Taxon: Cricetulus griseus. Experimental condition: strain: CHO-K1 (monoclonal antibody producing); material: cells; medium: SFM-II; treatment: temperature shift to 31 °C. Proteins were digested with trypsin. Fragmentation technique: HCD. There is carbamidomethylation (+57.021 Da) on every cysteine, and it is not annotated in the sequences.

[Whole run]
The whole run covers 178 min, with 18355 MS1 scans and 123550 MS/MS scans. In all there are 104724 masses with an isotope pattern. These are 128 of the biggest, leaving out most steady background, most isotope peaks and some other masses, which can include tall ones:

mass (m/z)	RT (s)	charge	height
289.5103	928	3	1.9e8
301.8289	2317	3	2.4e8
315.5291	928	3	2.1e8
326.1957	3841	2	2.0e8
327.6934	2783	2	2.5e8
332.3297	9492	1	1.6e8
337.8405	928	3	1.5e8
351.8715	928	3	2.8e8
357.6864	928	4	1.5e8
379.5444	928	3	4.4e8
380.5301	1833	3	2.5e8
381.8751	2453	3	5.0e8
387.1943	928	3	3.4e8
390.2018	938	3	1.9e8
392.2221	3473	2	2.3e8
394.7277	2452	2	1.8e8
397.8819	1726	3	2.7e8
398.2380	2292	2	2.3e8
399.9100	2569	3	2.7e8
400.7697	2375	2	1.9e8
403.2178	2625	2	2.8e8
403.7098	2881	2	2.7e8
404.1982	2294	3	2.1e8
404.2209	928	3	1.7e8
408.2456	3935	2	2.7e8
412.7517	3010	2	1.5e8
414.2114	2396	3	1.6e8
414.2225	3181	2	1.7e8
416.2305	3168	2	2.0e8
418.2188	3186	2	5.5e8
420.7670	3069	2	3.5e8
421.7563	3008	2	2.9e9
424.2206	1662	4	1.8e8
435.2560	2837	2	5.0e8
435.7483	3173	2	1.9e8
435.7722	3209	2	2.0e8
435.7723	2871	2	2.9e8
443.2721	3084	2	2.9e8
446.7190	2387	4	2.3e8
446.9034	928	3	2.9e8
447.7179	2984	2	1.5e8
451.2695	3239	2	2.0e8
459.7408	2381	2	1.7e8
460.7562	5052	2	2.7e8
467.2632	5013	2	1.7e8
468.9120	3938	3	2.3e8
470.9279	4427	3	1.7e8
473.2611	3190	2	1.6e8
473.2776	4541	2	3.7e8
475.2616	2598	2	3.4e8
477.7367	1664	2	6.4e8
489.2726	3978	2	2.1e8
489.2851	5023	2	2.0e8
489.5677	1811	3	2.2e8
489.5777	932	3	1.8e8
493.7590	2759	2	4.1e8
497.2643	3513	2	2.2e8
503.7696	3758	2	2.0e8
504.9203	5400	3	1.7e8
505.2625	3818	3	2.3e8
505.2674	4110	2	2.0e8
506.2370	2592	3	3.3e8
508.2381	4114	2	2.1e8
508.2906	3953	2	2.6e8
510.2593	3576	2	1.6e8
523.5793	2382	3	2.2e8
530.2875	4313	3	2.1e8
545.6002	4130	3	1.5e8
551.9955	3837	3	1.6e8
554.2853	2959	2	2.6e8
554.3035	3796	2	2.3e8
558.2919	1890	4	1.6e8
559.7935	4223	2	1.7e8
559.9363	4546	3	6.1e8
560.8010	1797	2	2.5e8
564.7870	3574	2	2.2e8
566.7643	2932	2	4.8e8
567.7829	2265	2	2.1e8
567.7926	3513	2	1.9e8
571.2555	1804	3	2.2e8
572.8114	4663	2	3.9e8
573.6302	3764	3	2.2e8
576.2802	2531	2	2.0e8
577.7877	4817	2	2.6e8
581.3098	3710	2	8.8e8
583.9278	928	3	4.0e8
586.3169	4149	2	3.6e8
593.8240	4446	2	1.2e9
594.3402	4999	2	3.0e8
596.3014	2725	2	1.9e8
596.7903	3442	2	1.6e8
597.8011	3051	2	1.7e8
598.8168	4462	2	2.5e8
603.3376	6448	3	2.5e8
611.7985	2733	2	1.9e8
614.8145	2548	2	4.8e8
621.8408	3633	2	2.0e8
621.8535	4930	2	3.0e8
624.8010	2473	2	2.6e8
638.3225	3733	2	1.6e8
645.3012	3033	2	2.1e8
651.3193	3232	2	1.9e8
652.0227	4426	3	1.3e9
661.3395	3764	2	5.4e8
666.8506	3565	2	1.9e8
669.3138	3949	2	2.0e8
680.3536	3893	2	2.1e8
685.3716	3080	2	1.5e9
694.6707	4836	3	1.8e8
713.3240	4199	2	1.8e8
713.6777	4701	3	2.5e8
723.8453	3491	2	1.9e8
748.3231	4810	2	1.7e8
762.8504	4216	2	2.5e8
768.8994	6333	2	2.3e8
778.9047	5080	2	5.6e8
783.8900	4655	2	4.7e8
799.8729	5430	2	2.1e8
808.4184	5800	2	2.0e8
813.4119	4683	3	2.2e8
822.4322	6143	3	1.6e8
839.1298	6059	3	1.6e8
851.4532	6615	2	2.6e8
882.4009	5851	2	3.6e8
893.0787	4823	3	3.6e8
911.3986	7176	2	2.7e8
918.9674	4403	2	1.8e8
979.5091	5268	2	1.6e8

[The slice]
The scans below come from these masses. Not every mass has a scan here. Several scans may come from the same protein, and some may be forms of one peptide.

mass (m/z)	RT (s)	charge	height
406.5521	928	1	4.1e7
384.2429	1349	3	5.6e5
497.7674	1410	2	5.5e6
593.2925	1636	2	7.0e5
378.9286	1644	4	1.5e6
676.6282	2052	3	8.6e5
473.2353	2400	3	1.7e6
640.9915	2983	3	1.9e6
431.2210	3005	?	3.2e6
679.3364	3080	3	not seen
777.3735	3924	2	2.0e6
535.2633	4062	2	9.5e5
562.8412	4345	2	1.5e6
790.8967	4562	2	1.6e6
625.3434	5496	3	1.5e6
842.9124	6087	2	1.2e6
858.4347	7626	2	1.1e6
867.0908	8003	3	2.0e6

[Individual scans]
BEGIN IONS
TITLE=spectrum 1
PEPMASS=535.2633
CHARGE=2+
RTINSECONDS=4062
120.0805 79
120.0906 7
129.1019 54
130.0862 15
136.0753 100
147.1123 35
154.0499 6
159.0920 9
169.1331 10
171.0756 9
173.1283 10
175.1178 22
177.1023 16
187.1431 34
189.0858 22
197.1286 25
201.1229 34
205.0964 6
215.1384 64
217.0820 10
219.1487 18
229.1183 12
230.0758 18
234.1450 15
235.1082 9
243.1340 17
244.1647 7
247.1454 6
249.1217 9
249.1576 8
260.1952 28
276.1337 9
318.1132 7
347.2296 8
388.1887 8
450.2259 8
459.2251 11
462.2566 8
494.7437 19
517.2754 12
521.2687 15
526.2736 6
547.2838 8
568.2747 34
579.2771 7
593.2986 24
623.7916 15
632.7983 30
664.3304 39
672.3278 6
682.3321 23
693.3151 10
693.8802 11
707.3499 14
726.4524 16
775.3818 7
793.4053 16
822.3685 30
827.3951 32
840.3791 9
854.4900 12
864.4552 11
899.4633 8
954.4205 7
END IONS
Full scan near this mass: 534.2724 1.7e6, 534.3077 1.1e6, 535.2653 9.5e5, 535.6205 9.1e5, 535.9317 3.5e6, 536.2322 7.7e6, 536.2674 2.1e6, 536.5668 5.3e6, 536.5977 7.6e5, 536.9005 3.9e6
What each peak is: y1 (147.1123), y2 (234.1450), y3 (347.2296), y4 (462.2566), y5 (593.2986), y6 (664.3304), y7 (827.3951), b2 (243.1340), y1-H2O (129.1019), y1-NH3 (130.0862), b3-H2O (388.1887), b4-H2O (459.2251), a2 (215.1384), AMD internal (318.1132), Imm-Y (136.0753)
Candidates, best first:
1. ELYAMDISK | 99%

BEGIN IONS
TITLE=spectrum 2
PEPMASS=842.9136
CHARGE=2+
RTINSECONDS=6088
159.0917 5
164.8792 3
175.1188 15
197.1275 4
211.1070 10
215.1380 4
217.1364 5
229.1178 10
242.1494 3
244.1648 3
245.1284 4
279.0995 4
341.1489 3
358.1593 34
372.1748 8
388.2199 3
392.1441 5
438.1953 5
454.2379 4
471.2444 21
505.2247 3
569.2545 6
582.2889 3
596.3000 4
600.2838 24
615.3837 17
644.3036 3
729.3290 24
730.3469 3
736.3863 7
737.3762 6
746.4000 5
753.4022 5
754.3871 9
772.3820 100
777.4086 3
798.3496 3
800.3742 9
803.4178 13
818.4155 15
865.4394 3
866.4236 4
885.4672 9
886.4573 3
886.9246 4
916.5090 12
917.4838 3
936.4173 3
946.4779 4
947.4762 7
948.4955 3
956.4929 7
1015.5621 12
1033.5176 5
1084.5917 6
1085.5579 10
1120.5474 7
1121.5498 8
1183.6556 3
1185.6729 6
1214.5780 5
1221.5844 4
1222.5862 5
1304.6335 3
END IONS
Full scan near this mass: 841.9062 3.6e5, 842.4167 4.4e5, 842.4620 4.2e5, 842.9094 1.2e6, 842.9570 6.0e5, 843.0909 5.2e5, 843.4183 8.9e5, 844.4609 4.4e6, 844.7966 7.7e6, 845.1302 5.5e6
What each peak is: y8 (772.3820), y9 (885.4672), y10 (956.4929), y11 (1085.5579), y12 (1214.5780), b2 (229.1178), b3 (358.1593), b4 (471.2444), b5 (600.2838), b6 (729.3290), b7 (800.3742), b2-H2O (211.1070), ELE internal (372.1748), PPTSAD internal (569.2545)
Candidates, best first:
1. (+42.01)-SVELEEALPPTSADGK | 90%

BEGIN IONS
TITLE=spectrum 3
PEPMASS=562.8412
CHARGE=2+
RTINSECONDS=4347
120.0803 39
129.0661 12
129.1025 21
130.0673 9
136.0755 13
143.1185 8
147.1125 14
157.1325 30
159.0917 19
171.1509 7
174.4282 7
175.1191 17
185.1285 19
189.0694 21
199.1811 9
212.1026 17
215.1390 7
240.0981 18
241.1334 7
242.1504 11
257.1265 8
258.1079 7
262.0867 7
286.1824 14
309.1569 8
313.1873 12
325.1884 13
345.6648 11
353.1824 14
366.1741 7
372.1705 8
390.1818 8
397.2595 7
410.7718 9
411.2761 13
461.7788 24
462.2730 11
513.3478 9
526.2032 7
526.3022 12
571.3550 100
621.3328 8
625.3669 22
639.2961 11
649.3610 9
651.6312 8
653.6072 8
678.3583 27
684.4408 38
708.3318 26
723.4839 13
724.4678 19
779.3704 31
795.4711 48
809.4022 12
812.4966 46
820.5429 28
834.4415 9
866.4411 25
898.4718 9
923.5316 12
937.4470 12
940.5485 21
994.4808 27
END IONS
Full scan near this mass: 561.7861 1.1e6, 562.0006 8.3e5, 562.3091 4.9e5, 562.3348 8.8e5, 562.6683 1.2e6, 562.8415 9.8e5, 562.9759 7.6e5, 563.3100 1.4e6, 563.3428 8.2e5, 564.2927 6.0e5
What each peak is: y1 (175.1191), y5 (571.3550), y5(2+) (286.1824), y6 (684.4408), y7 (812.4966), b2 (185.1285), b3 (313.1873), y7-NH3 (795.4711), y8-NH3 (923.5316), y8-H2O(2+) (461.7788), y8-NH3(2+) (462.2730), a2 (157.1325)
Candidates, best first:
1. ALQQLPLSVR | 99%
Looks chimeric with: NPLIGGPSQPPLPLRK, charge 3, m/z 562.00; its peaks: y1 (147.1125), b2 (212.1026), b3 (325.1884), y4 (513.3478), y6 (723.4839), y7 (820.5429)

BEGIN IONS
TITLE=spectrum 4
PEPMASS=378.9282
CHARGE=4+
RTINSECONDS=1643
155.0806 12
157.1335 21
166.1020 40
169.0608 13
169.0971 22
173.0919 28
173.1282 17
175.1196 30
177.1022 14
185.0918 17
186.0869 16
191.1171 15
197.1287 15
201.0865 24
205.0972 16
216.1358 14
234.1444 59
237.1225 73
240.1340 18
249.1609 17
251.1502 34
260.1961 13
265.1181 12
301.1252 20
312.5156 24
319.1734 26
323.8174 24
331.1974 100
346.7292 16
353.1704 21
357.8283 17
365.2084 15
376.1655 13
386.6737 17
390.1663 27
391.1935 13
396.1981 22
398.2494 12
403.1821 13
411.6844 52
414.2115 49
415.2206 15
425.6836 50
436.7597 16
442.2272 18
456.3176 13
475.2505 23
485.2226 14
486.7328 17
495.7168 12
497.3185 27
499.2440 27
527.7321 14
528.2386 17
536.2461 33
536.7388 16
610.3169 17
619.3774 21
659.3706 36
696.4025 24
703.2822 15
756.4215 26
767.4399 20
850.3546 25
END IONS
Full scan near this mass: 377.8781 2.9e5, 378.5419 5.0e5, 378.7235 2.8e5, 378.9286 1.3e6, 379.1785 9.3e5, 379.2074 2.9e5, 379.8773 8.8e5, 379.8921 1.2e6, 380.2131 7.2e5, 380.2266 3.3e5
What each peak is: y2 (234.1444), y3 (331.1974), y3(2+) (166.1020), b2 (205.0972), b7(2+) (390.1663), b8 (850.3546), b8(2+) (425.6836), b10(2+) (527.7321), y2-H2O (216.1358), y4-NH3 (442.2272), y5-NH3 (499.2440), a2 (177.1022), GHHA internal (403.1821), b10(2+) 13C (528.2386)
Candidates, best first:
1. FGQDGHHAFGQPSK | 90%

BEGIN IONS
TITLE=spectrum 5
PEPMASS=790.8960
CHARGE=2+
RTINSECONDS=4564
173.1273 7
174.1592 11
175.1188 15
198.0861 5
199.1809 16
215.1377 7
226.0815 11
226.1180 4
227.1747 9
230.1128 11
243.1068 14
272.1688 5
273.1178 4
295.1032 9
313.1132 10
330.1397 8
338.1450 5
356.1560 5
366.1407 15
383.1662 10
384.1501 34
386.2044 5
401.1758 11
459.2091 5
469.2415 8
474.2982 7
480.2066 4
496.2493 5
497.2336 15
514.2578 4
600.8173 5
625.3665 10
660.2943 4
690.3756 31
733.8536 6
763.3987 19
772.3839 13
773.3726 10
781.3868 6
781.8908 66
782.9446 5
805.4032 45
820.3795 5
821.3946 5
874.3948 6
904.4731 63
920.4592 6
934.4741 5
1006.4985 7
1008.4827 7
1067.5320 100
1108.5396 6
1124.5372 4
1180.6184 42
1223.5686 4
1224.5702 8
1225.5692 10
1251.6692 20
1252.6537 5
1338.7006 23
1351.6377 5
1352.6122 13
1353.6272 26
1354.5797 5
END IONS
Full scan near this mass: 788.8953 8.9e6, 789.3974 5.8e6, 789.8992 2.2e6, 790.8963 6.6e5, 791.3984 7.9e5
What each peak is: y1 (175.1188), y4 (474.2982), y6 (690.3756), y7 (805.4032), y8 (904.4731), y9 (1067.5320), y10 (1180.6184), y11 (1251.6692), y12 (1338.7006), b2 (243.1068), b3 (330.1397), b4 (401.1758), b5 (514.2578), b2-NH3 (226.0815), b3-NH3 (313.1132), b4-H2O (383.1662), b4-NH3 (384.1501), b5-H2O (496.2493), b5-NH3 (497.2336), b6-NH3 (660.2943), b8-NH3 (874.3948), prec-H2O(2+) (781.8908), NSA internal (273.1178), NSAL internal (386.2044)
Candidates, best first:
1. QNSALYVDSESLVR | 99%

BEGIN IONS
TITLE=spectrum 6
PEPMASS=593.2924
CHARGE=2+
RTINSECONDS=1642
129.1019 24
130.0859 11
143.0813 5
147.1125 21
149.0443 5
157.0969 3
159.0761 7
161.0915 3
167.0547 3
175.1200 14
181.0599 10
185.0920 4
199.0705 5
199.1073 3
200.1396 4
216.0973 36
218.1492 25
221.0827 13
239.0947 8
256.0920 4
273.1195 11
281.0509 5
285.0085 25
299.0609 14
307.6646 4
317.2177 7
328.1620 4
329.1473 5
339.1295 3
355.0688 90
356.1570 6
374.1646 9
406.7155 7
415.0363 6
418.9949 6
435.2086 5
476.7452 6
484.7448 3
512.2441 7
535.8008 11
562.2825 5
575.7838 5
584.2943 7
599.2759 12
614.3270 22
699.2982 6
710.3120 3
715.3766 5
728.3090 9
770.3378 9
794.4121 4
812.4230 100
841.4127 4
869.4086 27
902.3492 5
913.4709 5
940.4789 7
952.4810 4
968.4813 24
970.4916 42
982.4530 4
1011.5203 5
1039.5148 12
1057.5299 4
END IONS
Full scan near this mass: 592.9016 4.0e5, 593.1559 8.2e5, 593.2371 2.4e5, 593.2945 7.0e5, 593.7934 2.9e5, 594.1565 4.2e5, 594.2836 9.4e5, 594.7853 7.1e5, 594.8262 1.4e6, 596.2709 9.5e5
What each peak is: y1 (175.1200), y5 (614.3270), y5(2+) (307.6646), y6 (715.3766), y7 (812.4230), y7(2+) (406.7155), y8 (913.4709), y9 (970.4916), b2 (216.0973), b3 (273.1195), b4 (374.1646), y7-H2O (794.4121), y9-H2O (952.4810), y9-H2O(2+) (476.7452), b2-NH3 (199.0705), b3-NH3 (256.0920), b4-H2O (356.1570), prec-H2O(2+) (584.2943)
Candidates, best first:
1. SQGTPTPVQDR | 99%

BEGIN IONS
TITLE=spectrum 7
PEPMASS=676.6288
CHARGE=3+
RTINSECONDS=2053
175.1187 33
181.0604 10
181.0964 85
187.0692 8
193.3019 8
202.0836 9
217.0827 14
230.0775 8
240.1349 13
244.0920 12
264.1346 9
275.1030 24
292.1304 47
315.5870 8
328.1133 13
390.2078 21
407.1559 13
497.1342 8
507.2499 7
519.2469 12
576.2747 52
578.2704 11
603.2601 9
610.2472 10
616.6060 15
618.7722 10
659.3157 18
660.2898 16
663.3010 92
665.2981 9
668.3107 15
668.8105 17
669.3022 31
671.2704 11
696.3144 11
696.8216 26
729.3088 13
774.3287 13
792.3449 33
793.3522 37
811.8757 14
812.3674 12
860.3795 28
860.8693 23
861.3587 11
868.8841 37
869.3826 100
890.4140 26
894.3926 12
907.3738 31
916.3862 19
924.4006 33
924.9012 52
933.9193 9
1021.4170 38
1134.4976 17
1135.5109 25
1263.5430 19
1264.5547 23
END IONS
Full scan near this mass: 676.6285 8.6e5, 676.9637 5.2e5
What each peak is: y1 (175.1187), y3 (390.2078), y4 (519.2469), y5 (576.2747), y6 (663.3010), y7 (792.3449), y8 (907.3738), y9 (1021.4170), y10 (1134.4976), y11 (1263.5430), y12(2+) (696.3144), y15(2+) (868.8841), b2 (292.1304), b3 (407.1559), b7 (894.3926), b10(2+) (618.7722), y7-H2O (774.3287), y15-NH3(2+) (860.3795), y16-NH3(2+) (924.4006), b2-NH3 (275.1030), b10-NH3(2+) (610.2472), a2 (264.1346), GE internal (187.0692), ND-CO internal (202.0836), DT internal (217.0827), ND internal (230.0775), QD internal (244.0920), y16-NH3(2+) 13C (924.9012), y11 13C (1264.5547)
Candidates, best first:
1. YQDTEKELNDESGESQR | 99%

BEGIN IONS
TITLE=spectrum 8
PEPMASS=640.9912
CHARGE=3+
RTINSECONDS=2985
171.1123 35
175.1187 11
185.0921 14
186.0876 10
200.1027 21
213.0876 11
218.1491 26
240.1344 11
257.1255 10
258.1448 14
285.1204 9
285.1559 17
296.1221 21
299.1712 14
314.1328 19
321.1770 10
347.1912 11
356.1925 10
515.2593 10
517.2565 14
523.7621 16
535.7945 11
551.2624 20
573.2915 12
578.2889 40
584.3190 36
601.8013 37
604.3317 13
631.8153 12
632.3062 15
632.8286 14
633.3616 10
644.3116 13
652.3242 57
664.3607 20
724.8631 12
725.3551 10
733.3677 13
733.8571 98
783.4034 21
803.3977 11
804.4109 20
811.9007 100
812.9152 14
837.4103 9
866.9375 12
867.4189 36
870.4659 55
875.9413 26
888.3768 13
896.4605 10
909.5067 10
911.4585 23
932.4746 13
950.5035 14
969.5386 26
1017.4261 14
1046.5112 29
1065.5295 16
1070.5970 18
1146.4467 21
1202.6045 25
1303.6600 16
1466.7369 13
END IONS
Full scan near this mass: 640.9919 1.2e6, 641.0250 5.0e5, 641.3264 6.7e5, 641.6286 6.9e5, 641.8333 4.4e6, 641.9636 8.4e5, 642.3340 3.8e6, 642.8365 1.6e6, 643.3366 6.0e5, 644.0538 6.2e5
What each peak is: y3 (347.1912), y5 (604.3317), y6 (733.3677), y7 (804.4109), y8 (932.4746), y9 (1046.5112), y9(2+) (523.7621), y10(2+) (573.2915), y11 (1202.6045), y11(2+) (601.8013), y12 (1303.6600), y12(2+) (652.3242), y13 (1466.7369), y13(2+) (733.8571), y14(2+) (783.4034), y15(2+) (811.9007), y16(2+) (875.9413), y17(2+) (911.4585), b2 (171.1123), b3 (299.1712), b4 (356.1925), y2-H2O (258.1448), y13-H2O(2+) (724.8631), y13-NH3(2+) (725.3551), y15-NH3(2+) (803.3977), y16-H2O(2+) (866.9375), y16-NH3(2+) (867.4189), QG internal (186.0876), AQ internal (200.1027), AQG internal (257.1255), QGV internal (285.1559)
Candidates, best first:
1. VAQGVYTGVNQAEKEAEK | 99%
Looks chimeric with: DPTVSSHLIDAK, charge 2, m/z 641.83; its peaks: b2 (213.0876), y2 (218.1491), b3 (314.1328), b8 (837.4103), y8 (870.4659), y9 (969.5386)

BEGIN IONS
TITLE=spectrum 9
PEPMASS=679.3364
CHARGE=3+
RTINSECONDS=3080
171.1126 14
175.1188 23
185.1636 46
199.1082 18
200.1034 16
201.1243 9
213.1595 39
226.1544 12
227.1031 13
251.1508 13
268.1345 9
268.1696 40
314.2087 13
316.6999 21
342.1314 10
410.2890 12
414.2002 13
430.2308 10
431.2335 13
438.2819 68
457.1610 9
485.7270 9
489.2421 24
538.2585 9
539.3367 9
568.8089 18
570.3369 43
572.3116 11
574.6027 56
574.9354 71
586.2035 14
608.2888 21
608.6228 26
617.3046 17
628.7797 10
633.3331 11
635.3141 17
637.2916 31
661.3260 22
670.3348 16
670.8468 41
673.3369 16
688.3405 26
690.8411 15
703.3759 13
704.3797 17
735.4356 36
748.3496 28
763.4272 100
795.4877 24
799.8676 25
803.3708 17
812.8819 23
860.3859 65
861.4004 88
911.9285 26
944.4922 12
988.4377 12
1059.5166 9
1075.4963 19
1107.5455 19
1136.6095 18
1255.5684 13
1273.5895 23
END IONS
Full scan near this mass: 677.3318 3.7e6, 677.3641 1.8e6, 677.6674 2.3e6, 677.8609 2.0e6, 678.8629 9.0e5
What each peak is: y1 (175.1188), y4 (489.2421), y5 (617.3046), y6 (688.3405), y7 (803.3708), y8 (860.3859), y9 (988.4377), y10 (1075.4963), y12 (1273.5895), y12(2+) (637.2916), y15(2+) (799.8676), b4 (438.2819), b5(2+) (268.1696), b6(2+) (316.6999), b7 (763.4272), y6-H2O (670.3348), y9-H2O(2+) (485.7270), y12-H2O (1255.5684), y12-NH3(2+) (628.7797), b9-NH3 (944.4922), a4 (410.2890), a7 (735.4356), prec-H2O(3+) (673.3369), PTSQ internal (414.2002)
Candidates, best first:
1. RAPLPPMPTSQGDAQGQER | 99%
Looks chimeric with: LVTPEDDEPDEPKPVAQR, charge 3, m/z 679.00; its peaks: b2 (213.1595), b3 (314.2087), y5 (570.3369), y7 (795.4877), y10 (1136.6095)

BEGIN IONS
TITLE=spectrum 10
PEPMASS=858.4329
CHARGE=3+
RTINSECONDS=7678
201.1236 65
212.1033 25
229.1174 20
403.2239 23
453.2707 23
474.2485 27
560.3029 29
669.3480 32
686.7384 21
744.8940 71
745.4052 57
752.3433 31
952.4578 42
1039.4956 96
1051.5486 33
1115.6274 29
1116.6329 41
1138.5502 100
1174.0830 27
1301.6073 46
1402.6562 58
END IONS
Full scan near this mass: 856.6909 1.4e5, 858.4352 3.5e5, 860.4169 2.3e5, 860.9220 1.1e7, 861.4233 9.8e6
What each peak is: no assignments
Candidates, best first: no peptide assigned

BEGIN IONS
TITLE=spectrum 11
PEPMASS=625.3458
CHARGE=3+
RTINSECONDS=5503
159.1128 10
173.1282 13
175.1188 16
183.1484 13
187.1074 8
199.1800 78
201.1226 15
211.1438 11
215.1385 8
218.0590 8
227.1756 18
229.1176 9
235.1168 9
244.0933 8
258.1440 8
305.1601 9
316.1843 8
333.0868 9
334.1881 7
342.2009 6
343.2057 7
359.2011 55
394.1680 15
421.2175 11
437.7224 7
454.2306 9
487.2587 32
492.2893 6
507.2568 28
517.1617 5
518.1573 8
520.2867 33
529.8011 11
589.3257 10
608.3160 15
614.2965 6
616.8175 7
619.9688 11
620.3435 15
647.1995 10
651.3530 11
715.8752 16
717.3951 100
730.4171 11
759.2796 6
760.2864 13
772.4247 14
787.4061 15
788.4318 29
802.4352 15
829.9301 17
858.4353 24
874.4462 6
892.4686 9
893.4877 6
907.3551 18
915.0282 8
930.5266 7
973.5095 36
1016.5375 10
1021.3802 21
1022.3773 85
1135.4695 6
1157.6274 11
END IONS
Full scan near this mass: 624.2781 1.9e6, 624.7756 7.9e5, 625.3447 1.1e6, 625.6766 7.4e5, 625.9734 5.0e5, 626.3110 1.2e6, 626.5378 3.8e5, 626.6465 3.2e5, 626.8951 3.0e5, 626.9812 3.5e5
What each peak is: y4 (507.2568), y5 (620.3435), y6 (717.3951), y6(2+) (359.2011), y7 (788.4318), y9 (1016.5375), b2 (187.1074), b4 (421.2175), b5 (520.2867), b7 (730.4171), b9 (973.5095), b9(2+) (487.2587), b11 (1157.6274), a2 (159.1128), a5 (492.2893), PHV internal (334.1881), PLQD internal (454.2306)
Candidates, best first:
1. VSPHVPLQDLAPIICSK | 99%

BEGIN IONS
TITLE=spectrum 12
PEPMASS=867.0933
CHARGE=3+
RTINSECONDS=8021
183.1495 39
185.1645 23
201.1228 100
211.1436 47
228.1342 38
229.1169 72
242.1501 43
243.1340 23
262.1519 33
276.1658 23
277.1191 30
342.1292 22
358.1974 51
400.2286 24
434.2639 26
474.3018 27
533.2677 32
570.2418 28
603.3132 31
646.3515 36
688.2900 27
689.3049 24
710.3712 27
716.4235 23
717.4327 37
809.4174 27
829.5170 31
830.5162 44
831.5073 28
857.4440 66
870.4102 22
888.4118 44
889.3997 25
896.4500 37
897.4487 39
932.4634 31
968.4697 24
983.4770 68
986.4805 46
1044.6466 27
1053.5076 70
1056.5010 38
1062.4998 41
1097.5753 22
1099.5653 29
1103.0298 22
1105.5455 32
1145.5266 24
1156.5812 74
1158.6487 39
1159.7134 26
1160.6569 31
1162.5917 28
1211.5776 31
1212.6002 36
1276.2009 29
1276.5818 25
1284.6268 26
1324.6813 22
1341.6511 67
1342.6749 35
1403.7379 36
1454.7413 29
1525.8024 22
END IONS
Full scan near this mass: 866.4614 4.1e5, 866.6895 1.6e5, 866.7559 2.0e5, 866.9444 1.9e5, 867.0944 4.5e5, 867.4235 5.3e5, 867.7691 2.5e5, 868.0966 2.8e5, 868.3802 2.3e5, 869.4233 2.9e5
What each peak is: y4 (434.2639), y6 (710.3712), y7 (857.4440), y8 (986.4805), y9 (1099.5653), y10 (1156.5812), y11 (1284.6268), y12 (1341.6511), y13 (1454.7413), y14 (1525.8024), b2 (201.1228), b7 (689.3049), b9 (888.4118), b11 (1145.5266), y8-H2O (968.4697), b9-H2O (870.4102), ALG internal (242.1501)
Candidates, best first:
1. TVDSSQAQAWALGQGLEFFETSVK | 99%
Looks chimeric with: FEVNISELPDEIDISSYIEQTR, charge 3, m/z 866.42; its peaks: y2 (276.1658), b2 (277.1191), y4 (533.2677), b5 (603.3132), y5 (646.3515), y6 (809.4174), y7 (896.4500), y8 (983.4770)

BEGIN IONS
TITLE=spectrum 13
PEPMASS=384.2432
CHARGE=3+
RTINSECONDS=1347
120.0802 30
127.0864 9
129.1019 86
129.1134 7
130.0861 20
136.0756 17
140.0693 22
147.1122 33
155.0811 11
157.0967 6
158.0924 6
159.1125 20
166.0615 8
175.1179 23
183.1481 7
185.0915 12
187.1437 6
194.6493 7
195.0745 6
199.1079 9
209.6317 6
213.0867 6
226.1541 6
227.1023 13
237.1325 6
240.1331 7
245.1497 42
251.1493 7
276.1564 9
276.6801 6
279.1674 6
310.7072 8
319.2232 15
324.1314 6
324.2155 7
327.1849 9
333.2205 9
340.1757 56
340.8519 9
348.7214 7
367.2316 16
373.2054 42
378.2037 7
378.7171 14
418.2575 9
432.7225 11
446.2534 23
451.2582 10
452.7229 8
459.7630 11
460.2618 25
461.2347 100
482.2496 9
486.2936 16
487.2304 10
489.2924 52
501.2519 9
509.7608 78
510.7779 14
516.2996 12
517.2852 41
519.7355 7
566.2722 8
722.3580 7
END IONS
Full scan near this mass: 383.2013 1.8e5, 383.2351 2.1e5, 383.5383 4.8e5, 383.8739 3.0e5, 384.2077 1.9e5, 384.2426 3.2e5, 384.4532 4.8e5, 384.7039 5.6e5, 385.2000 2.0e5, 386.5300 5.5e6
What each peak is: y1 (147.1122), y2 (276.1564), y3 (373.2054), y4 (486.2936), y6(2+) (348.7214), b2(2+) (129.1019), b5(2+) (276.6801), b6(2+) (333.2205), y1-NH3 (130.0861), b6-H2O(2+) (324.2155)
Candidates, best first:
1. KKPTPIIPEK | 99%

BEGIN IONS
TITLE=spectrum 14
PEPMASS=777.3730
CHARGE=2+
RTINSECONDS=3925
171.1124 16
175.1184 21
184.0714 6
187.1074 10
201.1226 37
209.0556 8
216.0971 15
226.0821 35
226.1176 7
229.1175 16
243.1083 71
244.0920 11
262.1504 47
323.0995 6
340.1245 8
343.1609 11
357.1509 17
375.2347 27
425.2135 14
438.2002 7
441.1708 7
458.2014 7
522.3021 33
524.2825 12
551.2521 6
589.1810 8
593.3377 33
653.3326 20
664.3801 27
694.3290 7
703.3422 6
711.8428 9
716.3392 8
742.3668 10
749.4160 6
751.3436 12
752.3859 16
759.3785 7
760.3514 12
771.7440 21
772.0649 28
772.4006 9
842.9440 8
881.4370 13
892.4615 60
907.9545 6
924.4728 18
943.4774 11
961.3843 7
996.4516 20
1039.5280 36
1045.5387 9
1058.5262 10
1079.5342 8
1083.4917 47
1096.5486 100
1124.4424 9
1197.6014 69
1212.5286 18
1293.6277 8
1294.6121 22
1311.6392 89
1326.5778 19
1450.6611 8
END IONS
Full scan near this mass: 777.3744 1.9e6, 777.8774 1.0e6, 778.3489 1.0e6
What each peak is: y1 (175.1184), y2 (262.1504), y3 (375.2347), y4 (522.3021), y5 (593.3377), y6 (664.3801), y8 (892.4615), y9 (1039.5280), y10 (1096.5486), y11 (1197.6014), y12 (1311.6392), b2 (243.1083), b3 (357.1509), b4 (458.2014), y10-NH3 (1079.5342), y12-H2O (1293.6277), y12-NH3 (1294.6121), y13-NH3(2+) (711.8428), b2-NH3 (226.0821), b3-NH3 (340.1245), b4-NH3 (441.1708), IS internal (201.1226), NT internal (216.0971)
Candidates, best first:
1. NQNTGFNNAAFISR | 99%

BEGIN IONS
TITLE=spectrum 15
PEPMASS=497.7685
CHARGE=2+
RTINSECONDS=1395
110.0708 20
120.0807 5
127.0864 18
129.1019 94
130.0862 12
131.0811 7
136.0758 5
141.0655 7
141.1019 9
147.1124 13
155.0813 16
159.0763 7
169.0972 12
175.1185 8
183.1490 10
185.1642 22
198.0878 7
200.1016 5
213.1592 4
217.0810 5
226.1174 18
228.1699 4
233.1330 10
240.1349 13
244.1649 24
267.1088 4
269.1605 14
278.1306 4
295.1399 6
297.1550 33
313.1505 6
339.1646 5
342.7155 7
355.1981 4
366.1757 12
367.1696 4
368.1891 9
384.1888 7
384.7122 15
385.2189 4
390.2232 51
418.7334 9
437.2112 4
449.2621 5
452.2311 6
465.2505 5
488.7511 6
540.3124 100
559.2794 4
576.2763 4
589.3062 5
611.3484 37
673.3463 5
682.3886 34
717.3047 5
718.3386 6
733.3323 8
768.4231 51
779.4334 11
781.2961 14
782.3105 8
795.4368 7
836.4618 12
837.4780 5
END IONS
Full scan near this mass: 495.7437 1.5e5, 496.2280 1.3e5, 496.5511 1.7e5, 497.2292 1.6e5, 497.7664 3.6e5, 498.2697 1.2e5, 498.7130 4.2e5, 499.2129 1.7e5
What each peak is: y1 (147.1124), y2 (244.1649), y5 (540.3124), y6 (611.3484), y7 (682.3886), y8 (779.4334), y8(2+) (390.2232), y9 (836.4618), y9(2+) (418.7334), b2 (159.0763), b4 (313.1505), b5 (384.1888), y1-H2O (129.1019), y1-NH3 (130.0862), y3-NH3 (355.1981), b2-H2O (141.0655), b3-H2O (198.0878), b4-H2O (295.1399), b5-H2O (366.1757), b6-H2O (437.2112), a2 (131.0811), GP-CO internal (127.0864), PA-CO internal (141.1019), GP internal (155.0813), PA internal (169.0972), AQ internal (200.1016), QP internal (226.1174), PAA internal (240.1349), PAQ internal (297.1550), APAQ internal (368.1891)
Candidates, best first:
1. ASGPAAPAQPK | 99%

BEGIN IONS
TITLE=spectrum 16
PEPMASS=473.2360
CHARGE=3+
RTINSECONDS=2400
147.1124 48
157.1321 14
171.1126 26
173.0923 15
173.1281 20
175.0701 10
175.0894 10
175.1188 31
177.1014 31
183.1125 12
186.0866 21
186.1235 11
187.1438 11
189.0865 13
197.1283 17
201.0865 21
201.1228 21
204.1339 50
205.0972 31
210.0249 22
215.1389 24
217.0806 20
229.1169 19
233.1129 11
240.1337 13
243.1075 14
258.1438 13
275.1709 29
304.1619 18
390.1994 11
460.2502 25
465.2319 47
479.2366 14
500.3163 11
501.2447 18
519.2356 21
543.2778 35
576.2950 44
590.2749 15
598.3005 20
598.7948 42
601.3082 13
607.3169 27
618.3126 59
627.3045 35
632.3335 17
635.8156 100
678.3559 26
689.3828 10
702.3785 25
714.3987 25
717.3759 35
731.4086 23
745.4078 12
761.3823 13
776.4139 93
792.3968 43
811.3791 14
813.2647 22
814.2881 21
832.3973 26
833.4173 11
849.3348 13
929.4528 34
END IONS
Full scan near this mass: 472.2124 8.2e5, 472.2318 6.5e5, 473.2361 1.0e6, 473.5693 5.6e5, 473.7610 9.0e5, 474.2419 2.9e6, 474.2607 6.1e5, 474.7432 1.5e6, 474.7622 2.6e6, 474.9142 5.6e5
What each peak is: y1 (147.1124), y2 (204.1339), y3 (275.1709), y5 (460.2502), y6 (607.3169), y6(2+) (304.1619), y7 (678.3559), y8 (792.3968), y9 (929.4528), y9(2+) (465.2319), y11(2+) (543.2778), y13(2+) (635.8156), b2 (205.0972), b8 (811.3791), y2-H2O (186.1235), y3-NH3 (258.1438), a2 (177.1014), GQ internal (186.0866), GQG internal (243.1075)
Candidates, best first:
1. FGQGVHNAFGQAGK | 99%

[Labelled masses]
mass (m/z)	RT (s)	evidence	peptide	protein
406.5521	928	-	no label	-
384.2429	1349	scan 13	KKPTPIIPEK	Cobl-like 1 (A0A8C2LUC7)
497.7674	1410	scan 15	ASGPAAPAQPK	H1.10 linker histone (A0A8C2M9P6)
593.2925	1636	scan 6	SQGTPTPVQDR	Cobl-like 1 (A0A8C2LUC7)
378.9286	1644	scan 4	FGQDGHHAFGQPSK	Suprabasin (G3HPT8)
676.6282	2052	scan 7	YQDTEKELNDESGESQR	Aven
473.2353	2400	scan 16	FGQGVHNAFGQAGK	a variant or close relative of Suprabasin (G3HPT8)
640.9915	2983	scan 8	VAQGVYTGVNQAEKEAEK	Suprabasin (G3HPT8)
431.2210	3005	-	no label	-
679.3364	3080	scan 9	RAPLPPMPTSQGDAQGQER	Cobl-like 1 (A0A8C2LUC7)
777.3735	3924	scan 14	NQNTGFNNAAFISR	Alg11
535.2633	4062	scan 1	ELYAMDISK	Cobl-like 1 (A0A8C2LUC7)
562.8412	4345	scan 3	ALQQLPLSVR	Aven
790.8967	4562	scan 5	QNSALYVDSESLVR	Aven
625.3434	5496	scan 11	VSPHVPLQDLAPIICSK	Cobl-like 1 (A0A8C2LUC7)
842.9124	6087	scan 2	(+42.01)-SVELEEALPPTSADGK	H1.10 linker histone (A0A8C2M9P6)
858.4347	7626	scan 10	no label	-
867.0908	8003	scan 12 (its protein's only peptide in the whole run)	TVDSSQAQAWALGQGLEFFETSVK	Ift27 (rests on one peptide)

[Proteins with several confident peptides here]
- Scans 1, 6, 9, 11 and 13: 5 peptides of Cobl-like 1 (A0A8C2LUC7). These scans cover residues 148-157, 175-191, 224-232, 306-324 and 710-720 of its 1243 residues.
- Scans 2 and 15: 2 peptides of H1.10 linker histone (LOC113836998, A0A8C2M9P6). These scans cover residues 2-17 and 24-34 of its 186 residues.
- Scans 3, 5 and 7: 3 peptides of Cell death regulator Aven isoform X2 (Aven, A0A9J7JT49). These scans cover residues 178-194 and 229-252 of its 404 residues.
- Scans 4, 8 and 16: 3 peptides of Suprabasin (I79_012808, G3HPT8) or of its close relatives.